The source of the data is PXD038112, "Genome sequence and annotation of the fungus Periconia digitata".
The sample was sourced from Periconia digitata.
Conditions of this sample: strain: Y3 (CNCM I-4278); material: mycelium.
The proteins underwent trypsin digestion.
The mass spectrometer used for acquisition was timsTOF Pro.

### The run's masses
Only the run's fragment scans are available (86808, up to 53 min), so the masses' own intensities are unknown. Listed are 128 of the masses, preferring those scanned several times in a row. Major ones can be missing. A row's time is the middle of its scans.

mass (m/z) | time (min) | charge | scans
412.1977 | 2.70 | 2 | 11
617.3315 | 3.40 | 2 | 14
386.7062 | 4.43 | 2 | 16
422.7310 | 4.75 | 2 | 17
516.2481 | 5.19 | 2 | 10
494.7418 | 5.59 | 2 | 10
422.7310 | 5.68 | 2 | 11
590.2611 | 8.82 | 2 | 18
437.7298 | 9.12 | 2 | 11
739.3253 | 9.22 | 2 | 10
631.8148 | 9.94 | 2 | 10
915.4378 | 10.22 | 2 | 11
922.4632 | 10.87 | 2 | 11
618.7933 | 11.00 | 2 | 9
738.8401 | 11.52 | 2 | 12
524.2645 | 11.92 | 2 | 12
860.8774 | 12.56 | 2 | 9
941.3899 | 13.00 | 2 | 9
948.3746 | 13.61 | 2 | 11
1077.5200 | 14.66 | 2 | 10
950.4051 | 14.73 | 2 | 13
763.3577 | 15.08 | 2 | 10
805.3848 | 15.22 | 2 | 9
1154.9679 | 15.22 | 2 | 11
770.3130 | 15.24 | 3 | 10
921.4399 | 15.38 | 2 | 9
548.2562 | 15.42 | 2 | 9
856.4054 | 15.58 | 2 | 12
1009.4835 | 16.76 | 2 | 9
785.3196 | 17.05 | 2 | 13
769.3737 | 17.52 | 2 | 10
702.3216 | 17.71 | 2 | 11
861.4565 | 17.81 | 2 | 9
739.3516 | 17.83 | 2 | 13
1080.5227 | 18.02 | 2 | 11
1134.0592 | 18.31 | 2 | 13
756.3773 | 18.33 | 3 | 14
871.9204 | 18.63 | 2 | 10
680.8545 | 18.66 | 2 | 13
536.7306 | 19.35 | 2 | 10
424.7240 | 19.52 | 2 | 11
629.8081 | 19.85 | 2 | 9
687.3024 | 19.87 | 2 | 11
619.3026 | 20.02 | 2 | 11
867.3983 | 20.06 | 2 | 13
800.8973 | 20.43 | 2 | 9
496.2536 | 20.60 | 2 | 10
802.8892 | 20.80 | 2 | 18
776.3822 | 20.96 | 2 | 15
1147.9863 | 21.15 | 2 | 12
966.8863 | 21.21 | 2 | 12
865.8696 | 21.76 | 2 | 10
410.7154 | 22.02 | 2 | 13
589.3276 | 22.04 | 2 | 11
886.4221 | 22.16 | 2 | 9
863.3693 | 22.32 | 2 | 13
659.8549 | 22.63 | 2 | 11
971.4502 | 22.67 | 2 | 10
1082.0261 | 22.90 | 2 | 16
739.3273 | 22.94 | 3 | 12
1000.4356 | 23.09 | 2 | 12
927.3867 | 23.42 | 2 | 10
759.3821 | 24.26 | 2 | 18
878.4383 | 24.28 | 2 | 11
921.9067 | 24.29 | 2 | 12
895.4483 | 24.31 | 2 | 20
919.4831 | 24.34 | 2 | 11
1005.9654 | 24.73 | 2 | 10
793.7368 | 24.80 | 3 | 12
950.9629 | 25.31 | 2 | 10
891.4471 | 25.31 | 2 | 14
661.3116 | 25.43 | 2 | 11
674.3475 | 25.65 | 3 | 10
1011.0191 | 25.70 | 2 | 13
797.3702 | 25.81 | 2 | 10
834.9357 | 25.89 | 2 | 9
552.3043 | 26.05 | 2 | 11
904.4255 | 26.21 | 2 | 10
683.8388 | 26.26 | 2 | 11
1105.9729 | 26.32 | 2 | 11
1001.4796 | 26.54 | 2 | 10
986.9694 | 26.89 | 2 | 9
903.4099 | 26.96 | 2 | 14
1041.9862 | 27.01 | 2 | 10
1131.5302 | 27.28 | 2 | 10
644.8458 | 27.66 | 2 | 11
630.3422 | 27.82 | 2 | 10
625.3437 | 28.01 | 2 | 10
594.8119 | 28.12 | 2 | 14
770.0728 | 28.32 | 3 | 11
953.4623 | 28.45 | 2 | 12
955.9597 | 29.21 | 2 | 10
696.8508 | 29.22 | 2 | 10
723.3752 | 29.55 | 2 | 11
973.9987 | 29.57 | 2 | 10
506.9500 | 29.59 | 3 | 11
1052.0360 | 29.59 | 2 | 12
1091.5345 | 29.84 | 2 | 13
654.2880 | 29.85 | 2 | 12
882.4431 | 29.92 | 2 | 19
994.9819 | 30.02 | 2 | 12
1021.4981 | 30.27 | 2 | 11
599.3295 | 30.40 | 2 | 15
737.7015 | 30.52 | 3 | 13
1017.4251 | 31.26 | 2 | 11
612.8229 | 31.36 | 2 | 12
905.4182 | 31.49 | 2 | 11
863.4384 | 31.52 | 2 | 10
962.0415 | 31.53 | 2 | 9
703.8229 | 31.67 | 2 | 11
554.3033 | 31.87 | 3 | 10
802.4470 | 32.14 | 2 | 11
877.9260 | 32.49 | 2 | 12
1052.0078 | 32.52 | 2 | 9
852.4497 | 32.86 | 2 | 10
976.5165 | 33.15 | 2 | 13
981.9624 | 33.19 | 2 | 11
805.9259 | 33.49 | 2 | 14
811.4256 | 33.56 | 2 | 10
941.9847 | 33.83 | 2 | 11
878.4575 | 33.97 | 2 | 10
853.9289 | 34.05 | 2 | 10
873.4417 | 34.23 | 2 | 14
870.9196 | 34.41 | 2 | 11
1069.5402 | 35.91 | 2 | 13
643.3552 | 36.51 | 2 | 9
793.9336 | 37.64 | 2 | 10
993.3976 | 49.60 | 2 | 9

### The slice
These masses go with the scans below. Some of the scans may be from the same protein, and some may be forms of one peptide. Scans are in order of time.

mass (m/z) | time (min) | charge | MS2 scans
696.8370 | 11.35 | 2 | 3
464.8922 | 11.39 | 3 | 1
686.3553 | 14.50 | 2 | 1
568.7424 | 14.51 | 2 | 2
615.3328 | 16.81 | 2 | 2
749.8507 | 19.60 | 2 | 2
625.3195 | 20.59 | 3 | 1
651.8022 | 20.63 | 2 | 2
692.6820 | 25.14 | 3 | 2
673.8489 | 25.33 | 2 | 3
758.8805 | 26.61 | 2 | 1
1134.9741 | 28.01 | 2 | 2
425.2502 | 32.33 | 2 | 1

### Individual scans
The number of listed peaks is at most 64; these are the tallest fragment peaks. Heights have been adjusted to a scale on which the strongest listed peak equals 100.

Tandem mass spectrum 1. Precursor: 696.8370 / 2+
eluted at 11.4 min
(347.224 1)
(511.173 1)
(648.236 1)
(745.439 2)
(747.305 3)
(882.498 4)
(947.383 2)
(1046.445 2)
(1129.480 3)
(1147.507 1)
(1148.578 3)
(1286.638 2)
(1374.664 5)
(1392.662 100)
What it could be:
  (ac)-SDEHHVEAVTVK: 0.99
Marked peaks:
- 347.224: y(3)
- 745.439: y(7)
- 882.498: y(8)
- 1148.578: y(10)
- 511.173: b(4)
- 648.236: b(5)
- 747.305: b(6)
- 947.383: b(8)
- 1046.445: b(9)
- 1147.507: b(10)
- 1129.480: b(10)-H2O
- 1392.662: prec

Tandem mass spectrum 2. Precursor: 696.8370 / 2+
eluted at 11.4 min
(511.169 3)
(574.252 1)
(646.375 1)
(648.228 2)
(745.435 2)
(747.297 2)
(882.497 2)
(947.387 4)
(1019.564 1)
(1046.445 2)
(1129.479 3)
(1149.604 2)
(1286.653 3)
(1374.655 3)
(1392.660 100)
The same precursor as scan 1 and at about the same time. Shared peaks include that scan's b(4), b(5), b(6), b(8), b(9), y(7) and y(8).
What it could be:
  (ac)-SDEHHVEAVTVK: 0.99
Marked peaks:
- 646.375: y(6)
- 745.435: y(7)
- 882.497: y(8)
- 1019.564: y(9)
- 511.169: b(4)
- 648.228: b(5)
- 747.297: b(6)
- 947.387: b(8)
- 1046.445: b(9)
- 574.252: b(10)++
- 1129.479: b(10)-H2O
- 1392.660: prec

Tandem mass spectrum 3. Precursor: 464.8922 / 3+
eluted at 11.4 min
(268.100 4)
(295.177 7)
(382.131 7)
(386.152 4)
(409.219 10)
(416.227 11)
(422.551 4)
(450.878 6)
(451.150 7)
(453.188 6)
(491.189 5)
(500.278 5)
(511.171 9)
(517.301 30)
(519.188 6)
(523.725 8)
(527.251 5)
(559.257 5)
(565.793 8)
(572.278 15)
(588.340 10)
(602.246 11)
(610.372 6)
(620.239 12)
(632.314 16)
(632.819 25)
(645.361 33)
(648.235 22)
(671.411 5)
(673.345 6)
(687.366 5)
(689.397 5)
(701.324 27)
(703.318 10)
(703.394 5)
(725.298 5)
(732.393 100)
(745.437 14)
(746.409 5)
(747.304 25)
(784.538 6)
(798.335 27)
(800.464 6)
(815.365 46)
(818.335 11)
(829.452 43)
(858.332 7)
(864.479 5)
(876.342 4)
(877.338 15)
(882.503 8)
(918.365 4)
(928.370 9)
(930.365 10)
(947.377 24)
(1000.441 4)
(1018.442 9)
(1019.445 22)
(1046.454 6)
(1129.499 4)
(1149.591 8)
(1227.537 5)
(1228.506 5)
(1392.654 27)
The same neutral mass as scan 1, in a different charge state and at about the same time. Recurring here: scan 1's b(4), b(5), b(6), b(8), b(9), y(7) and y(8).
What it could be:
  (ac)-SDEHHVEAVTVK: 0.99
Marked peaks:
- 745.437: y(7)
- 882.503: y(8)
- 632.314: y(11)++
- 511.171: b(4)
- 648.235: b(5)
- 747.304: b(6)
- 876.342: b(7)
- 947.377: b(8)
- 1046.454: b(9)
- 523.725: b(9)++
- 864.479: y(8)-H2O
- 565.793: y(10)-H2O++
- 858.332: b(7)-H2O
- 1129.499: b(10)-H2O
- 620.239: a(5)

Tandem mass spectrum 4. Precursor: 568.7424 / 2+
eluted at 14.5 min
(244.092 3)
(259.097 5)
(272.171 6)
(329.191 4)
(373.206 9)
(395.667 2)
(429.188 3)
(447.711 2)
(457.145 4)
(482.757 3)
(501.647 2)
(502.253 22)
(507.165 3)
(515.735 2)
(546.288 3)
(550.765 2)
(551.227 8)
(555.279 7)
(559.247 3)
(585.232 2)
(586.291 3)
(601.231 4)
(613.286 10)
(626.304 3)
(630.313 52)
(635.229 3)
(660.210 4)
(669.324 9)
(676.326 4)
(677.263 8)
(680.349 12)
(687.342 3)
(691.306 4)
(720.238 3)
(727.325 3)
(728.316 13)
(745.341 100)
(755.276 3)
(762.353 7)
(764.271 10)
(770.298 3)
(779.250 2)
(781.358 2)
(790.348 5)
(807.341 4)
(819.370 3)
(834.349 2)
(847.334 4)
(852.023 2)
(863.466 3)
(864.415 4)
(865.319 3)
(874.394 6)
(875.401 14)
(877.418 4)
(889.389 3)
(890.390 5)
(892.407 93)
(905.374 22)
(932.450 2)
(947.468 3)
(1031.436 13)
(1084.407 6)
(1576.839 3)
What it could be:
  DEFDQETPR: 0.99
Marked peaks:
- 272.171: y(2)
- 502.253: y(4)
- 630.313: y(5)
- 745.341: y(6)
- 892.407: y(7)
- 507.165: b(4)
- 635.229: b(5)
- 764.271: b(6)
- 865.319: b(7)
- 613.286: y(5)-NH3
- 727.325: y(6)-H2O
- 728.316: y(6)-NH3
- 874.394: y(7)-H2O
- 875.401: y(7)-NH3
- 244.092: int(DQ)

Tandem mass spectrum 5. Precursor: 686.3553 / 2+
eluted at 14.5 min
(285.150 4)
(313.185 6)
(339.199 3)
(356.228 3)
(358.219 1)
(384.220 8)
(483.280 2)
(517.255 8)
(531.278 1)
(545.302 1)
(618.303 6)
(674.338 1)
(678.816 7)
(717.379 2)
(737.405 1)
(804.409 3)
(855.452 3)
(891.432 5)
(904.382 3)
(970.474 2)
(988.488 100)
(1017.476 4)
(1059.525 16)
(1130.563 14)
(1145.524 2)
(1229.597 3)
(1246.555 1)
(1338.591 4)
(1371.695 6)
What it could be:
  AAVAAPSSVTPSADK: 0.99
Marked peaks:
- 517.255: y(5)
- 618.303: y(6)
- 717.379: y(7)
- 804.409: y(8)
- 891.432: y(9)
- 988.488: y(10)
- 1059.525: y(11)
- 1130.563: y(12)
- 313.185: b(4)
- 384.220: b(5)
- 855.452: b(10)
- 970.474: y(10)-H2O
- 356.228: a(5)
- 1371.695: prec
- 339.199: int(VAAP)

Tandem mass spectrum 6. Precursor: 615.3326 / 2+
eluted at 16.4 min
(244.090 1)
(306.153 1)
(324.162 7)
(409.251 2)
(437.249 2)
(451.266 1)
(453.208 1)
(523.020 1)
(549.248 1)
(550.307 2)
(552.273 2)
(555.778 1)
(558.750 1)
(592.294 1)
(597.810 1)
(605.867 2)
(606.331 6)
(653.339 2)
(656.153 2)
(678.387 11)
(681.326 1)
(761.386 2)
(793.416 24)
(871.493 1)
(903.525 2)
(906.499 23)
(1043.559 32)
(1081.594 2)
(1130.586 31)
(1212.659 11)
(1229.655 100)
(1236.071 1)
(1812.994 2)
What it could be:
  VSHLDQVYIR: 0.99
Marked peaks:
- 451.266: y(3)
- 678.387: y(5)
- 793.416: y(6)
- 906.499: y(7)
- 1043.559: y(8)
- 1130.586: y(9)
- 324.162: b(3)
- 437.249: b(4)
- 552.273: b(5)
- 306.153: b(3)-H2O
- 761.386: b(7)-H2O
- 409.251: a(4)
- 606.331: prec-H2O++
- 1229.655: prec
- 244.090: int(DQ)
- 453.208: int(SHLD)

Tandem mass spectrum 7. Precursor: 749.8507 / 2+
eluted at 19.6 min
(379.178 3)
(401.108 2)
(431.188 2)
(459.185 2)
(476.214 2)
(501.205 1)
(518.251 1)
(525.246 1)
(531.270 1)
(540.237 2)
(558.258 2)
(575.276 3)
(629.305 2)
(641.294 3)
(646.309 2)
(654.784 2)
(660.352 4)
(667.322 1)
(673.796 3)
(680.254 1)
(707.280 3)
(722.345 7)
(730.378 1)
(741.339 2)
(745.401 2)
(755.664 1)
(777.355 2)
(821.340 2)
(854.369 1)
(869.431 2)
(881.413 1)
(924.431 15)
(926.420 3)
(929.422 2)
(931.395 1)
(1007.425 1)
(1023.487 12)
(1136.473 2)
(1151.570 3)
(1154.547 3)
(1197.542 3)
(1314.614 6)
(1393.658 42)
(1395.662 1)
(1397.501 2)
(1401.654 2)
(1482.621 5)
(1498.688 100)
What it could be:
  PSYQVAMGNTATMK: 0.99
Marked peaks:
- 722.345: y(7)
- 924.431: y(9)
- 1023.487: y(10)
- 1151.570: y(11)
- 1314.614: y(12)
- 1401.654: y(13)
- 476.214: b(4)
- 575.276: b(5)
- 646.309: b(6)
- 777.355: b(7)
- 459.185: b(4)-NH3
- 558.258: b(5)-NH3
- 629.305: b(6)-NH3
- 931.395: b(9)-NH3
- 741.339: prec-NH3++
- 1498.688: prec

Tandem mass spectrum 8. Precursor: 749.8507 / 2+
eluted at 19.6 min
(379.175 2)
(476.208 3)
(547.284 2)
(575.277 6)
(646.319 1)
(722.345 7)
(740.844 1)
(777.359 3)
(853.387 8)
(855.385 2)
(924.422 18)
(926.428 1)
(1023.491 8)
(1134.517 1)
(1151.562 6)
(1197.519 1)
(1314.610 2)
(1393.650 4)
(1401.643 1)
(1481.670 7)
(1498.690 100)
Same precursor as scan 7 and at about the same time. The peaks in common include scan 7's b(6), b(7), y(7), y(9), y(10), y(11), y(12) and y(13).
What it could be:
  PSYQVAMGNTATMK: 0.99
Marked peaks:
- 722.345: y(7)
- 853.387: y(8)
- 924.422: y(9)
- 1023.491: y(10)
- 1151.562: y(11)
- 1314.610: y(12)
- 1401.643: y(13)
- 476.208: b(4)
- 575.277: b(5)
- 646.319: b(6)
- 777.359: b(7)
- 1134.517: y(11)-NH3
- 547.284: a(5)
- 740.844: prec-H2O++
- 1498.690: prec

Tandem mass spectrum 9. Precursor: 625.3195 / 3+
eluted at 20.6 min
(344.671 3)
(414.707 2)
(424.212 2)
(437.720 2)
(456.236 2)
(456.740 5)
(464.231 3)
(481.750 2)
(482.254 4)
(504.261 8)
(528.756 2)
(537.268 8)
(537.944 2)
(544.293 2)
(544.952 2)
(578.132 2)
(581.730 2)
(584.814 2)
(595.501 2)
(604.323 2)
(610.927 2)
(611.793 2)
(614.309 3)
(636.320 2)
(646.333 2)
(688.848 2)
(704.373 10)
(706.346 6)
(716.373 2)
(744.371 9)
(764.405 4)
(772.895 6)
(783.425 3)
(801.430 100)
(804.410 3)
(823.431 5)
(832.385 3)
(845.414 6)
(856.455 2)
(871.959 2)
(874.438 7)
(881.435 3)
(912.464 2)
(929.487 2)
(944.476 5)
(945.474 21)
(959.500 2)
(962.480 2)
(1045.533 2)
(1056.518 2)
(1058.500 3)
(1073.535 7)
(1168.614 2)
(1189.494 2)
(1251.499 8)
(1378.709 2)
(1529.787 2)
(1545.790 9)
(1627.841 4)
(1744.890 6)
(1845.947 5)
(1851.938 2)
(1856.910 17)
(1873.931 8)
What it could be:
  LDTPAHAPAAQPTVLDEK: 0.99
Marked peaks:
- 504.261: y(4)
- 704.373: y(6)
- 801.430: y(7)
- 929.487: y(8)
- 1168.614: y(11)
- 584.814: y(11)++
- 688.848: y(13)++
- 772.895: y(15)++
- 823.431: y(16)++
- 706.346: b(7)
- 874.438: b(9)
- 437.720: b(9)++
- 945.474: b(10)
- 1073.535: b(11)
- 537.268: b(11)++
- 636.320: b(13)++
- 783.425: y(7)-H2O
- 912.464: y(8)-NH3
- 456.236: y(8)-H2O++
- 456.740: y(8)-NH3++
- 1627.841: y(16)-H2O
- 344.671: b(7)-H2O++
- 464.231: b(10)-H2O++
- 1056.518: b(11)-NH3
- 528.756: b(11)-NH3++
- 1045.533: a(11)

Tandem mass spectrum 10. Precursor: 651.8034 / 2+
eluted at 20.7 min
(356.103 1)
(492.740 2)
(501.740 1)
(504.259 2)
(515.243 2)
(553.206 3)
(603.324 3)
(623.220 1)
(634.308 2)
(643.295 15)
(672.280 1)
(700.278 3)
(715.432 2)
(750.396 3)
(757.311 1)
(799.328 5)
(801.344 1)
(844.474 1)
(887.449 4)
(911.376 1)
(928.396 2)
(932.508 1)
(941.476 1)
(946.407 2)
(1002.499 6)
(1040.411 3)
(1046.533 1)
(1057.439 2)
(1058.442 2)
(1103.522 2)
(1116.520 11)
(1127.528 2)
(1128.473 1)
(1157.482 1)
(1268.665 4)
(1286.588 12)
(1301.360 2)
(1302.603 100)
What it could be:
  WNDHFVEEVK: 0.99
Marked peaks:
- 504.259: y(4)
- 603.324: y(5)
- 750.396: y(6)
- 887.449: y(7)
- 1002.499: y(8)
- 501.740: y(8)++
- 1116.520: y(9)
- 553.206: b(4)
- 700.278: b(5)
- 799.328: b(6)
- 928.396: b(7)
- 1057.439: b(8)
- 492.740: y(8)-H2O++
- 911.376: b(7)-NH3
- 1040.411: b(8)-NH3
- 672.280: a(5)
- 643.295: prec-NH3++
- 1302.603: prec
- 1058.442: b(8) M+1

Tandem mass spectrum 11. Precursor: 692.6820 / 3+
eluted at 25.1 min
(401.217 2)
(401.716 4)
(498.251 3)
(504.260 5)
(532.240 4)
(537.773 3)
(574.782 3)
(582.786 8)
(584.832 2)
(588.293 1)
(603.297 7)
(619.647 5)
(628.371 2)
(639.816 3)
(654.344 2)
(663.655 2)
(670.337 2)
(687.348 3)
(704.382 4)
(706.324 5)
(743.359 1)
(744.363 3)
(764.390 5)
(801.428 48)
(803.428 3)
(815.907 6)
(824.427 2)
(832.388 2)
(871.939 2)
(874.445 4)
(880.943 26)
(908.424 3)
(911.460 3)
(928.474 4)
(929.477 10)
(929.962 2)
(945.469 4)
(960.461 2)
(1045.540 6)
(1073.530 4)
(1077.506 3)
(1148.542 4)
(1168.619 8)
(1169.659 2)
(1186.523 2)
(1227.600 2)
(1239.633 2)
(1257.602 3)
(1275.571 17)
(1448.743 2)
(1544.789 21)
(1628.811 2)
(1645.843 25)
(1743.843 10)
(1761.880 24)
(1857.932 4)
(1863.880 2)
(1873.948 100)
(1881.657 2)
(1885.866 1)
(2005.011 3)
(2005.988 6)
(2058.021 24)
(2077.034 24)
Against scan 9, the neutral mass is about 202.09 Da heavier. Recurring here: scan 9's y(4), y(6), y(7), y(8) and y(11). Shifted by that mass: that scan's b(7) to 908.424 (b(9) here).
What it could be:
  AMLDTPAHAPAAQPTVLDEK: 0.99
Marked peaks:
- 504.260: y(4)
- 704.382: y(6)
- 801.428: y(7)
- 401.217: y(7)++
- 929.477: y(8)
- 1168.619: y(11)
- 1239.633: y(12)
- 1544.789: y(15)
- 1645.843: y(16)
- 880.943: y(17)++
- 1873.948: y(18)
- 2005.011: y(19)
- 532.240: b(5)
- 908.424: b(9)
- 687.348: y(6)-NH3
- 911.460: y(8)-H2O
- 764.390: y(15)-NH3++
- 1628.811: y(16)-NH3
- 1743.843: y(17)-NH3
- 871.939: y(17)-H2O++
- 928.474: y(18)-H2O++
- 1257.602: b(13)-H2O

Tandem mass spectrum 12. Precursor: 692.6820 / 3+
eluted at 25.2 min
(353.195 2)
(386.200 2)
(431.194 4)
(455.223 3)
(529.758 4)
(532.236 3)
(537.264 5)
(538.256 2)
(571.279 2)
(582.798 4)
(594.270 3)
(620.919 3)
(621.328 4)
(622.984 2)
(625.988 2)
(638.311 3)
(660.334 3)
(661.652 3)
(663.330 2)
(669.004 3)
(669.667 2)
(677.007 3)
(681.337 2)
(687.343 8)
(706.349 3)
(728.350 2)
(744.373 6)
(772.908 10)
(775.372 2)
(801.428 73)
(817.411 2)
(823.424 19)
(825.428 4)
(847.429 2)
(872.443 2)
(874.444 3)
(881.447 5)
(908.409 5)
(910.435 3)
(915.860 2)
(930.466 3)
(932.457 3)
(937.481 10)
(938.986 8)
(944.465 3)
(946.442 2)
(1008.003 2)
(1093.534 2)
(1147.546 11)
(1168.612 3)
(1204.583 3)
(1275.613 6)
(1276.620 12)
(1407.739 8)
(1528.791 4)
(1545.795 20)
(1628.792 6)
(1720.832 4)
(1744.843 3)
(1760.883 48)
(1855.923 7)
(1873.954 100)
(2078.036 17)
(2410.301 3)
The same precursor as scan 11 and at about the same time. Shared peaks include that scan's b(5), b(9), y(7), y(11) and y(18).
What it could be:
  AMLDTPAHAPAAQPTVLDEK: 0.90
Marked peaks:
- 801.428: y(7)
- 1168.612: y(11)
- 772.908: y(15)++
- 823.424: y(16)++
- 1760.883: y(17)
- 1873.954: y(18)
- 937.481: y(18)++
- 669.004: y(19)+++
- 431.194: b(4)
- 532.236: b(5)
- 908.409: b(9)
- 1147.546: b(12)
- 1275.613: b(13)
- 638.311: b(13)++
- 687.343: y(6)-NH3
- 1628.792: y(16)-NH3
- 872.443: y(17)-NH3++
- 1855.923: y(18)-H2O
- 529.758: b(11)-H2O++
- 728.350: b(15)-H2O++

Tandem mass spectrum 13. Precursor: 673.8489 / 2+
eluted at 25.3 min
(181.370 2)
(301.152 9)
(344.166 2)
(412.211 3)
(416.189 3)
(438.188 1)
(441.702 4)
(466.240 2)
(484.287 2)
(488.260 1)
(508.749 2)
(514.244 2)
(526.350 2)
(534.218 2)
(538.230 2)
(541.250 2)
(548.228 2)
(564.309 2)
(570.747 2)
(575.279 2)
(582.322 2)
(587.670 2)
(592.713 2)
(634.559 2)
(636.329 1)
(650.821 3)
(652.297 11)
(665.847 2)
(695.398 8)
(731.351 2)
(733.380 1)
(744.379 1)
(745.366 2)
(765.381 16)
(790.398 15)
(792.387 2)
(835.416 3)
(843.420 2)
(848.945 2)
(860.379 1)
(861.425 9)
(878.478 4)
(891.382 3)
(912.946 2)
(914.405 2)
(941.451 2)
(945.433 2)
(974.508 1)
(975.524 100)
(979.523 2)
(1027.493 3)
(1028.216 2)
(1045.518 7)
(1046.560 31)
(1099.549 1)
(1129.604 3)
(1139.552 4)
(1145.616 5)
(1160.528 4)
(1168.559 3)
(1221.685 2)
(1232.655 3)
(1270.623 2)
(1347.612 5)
What it could be:
  SNVAPLIADQYR: 0.99
Marked peaks:
- 466.240: y(3)
- 652.297: y(5)
- 765.381: y(6)
- 878.478: y(7)
- 975.524: y(8)
- 488.260: y(8)++
- 1046.560: y(9)
- 1145.616: y(10)
- 301.152: b(3)
- 582.322: b(6)
- 695.398: b(7)
- 564.309: b(6)-H2O

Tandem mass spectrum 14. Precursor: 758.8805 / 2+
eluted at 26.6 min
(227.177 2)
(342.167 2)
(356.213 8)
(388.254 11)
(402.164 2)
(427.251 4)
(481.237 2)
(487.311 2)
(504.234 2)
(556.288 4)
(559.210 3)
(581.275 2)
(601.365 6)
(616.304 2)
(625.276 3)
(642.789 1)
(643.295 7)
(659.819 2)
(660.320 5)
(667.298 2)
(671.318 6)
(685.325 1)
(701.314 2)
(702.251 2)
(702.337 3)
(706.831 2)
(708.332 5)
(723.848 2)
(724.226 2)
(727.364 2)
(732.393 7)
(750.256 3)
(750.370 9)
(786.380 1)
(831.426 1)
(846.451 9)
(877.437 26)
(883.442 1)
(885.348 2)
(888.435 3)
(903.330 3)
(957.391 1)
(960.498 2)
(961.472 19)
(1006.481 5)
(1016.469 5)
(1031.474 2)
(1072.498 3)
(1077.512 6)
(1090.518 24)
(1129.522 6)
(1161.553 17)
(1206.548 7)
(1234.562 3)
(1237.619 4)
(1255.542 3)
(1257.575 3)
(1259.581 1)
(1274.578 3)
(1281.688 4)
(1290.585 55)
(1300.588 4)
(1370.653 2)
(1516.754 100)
What it could be:
  LIEAEDNMNVQLK: 0.99
Marked peaks:
- 388.254: y(3)
- 487.311: y(4)
- 601.365: y(5)
- 732.393: y(6)
- 846.451: y(7)
- 961.472: y(8)
- 481.237: y(8)++
- 1090.518: y(9)
- 1161.553: y(10)
- 581.275: y(10)++
- 1290.585: y(11)
- 702.337: y(12)++
- 227.177: b(2)
- 356.213: b(3)
- 427.251: b(4)
- 556.288: b(5)
- 671.318: b(6)
- 1129.522: b(10)
- 1257.575: b(11)
- 1370.653: b(12)
- 1072.498: y(9)-H2O
- 750.370: prec-NH3++
- 1516.754: prec

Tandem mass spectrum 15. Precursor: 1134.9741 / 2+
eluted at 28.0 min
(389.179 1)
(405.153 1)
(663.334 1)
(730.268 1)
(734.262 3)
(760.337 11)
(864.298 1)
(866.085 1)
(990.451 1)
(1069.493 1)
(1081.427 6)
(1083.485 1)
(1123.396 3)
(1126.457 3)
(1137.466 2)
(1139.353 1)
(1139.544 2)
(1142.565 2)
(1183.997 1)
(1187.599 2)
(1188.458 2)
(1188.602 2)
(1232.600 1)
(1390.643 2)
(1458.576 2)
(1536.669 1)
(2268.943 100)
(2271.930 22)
What it could be:
  GTMVDDDEPLDGTYPTEEER: 0.60
  other: 0.40
Marked peaks:
- 760.337: y(6)
- 389.179: b(4)
- 734.262: b(7)
- 1188.458: b(11)
- 1126.457: prec-NH3++
- 2268.943: prec

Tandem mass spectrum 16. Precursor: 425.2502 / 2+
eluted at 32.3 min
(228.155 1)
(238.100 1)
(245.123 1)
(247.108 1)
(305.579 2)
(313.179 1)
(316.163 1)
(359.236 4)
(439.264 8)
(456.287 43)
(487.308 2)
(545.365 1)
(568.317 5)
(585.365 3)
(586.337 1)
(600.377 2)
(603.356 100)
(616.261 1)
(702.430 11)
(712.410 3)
What it could be:
  FVFPALR: 0.99
Marked peaks:
- 359.236: y(3)
- 456.287: y(4)
- 603.356: y(5)
- 702.430: y(6)
- 439.264: y(4)-NH3
- 586.337: y(5)-NH3
- 316.163: int(FPA)

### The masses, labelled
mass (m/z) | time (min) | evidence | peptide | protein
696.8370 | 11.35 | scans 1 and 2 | (ac)-SDEHHVEAVTVK | Uncharacterized protein (A0A9W4U4H6)
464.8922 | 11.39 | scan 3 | (ac)-SDEHHVEAVTVK | Uncharacterized protein (A0A9W4U4H6)
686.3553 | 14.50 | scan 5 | AAVAAPSSVTPSADK | Uncharacterized protein (A0A9W4U4H6)
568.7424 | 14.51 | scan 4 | DEFDQETPR | Uncharacterized protein (A0A9W4U4H6)
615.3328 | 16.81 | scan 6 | VSHLDQVYIR | Small nuclear ribonucleoprotein Sm D3 (A0A9W4U878)
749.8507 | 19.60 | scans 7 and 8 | PSYQVAMGNTATMK | Uncharacterized protein (A0A9W4U4H6)
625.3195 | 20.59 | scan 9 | LDTPAHAPAAQPTVLDEK | Uncharacterized protein (A0A9W4U4H6)
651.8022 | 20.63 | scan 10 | WNDHFVEEVK | Uncharacterized protein (A0A9W4U4H6)
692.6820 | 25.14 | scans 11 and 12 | AMLDTPAHAPAAQPTVLDEK | Uncharacterized protein (A0A9W4U4H6)
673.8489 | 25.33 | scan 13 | SNVAPLIADQYR | Uncharacterized protein (A0A9W4U4H6)
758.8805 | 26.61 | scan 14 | LIEAEDNMNVQLK | Small nuclear ribonucleoprotein Sm D3 (A0A9W4U878)
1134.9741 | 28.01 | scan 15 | GTMVDDDEPLDGTYPTEEER (uncertain) | Uncharacterized protein (A0A9W4U4H6), if the peptide is right
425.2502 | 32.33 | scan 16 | FVFPALR | Uncharacterized protein (A0A9W4U4H6)

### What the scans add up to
- Scans 1, 2, 3, 4, 5, 7, 8, 9, 10, 11, 12, 13 and 16: 9 peptides of Uncharacterized protein (PDIGIT_LOCUS2068, A0A9W4U4H6). These scans cover residues 2-48, 207-218, 328-351, 412-418 and 582-590 of its 597 residues. Scan 15 may belong here too.
- Scans 6 and 14: 2 peptides of Small nuclear ribonucleoprotein Sm D3 (PDIGIT_LOCUS3214, A0A9W4U878). These scans cover residues 84-96 and 107-116 of its 167 residues.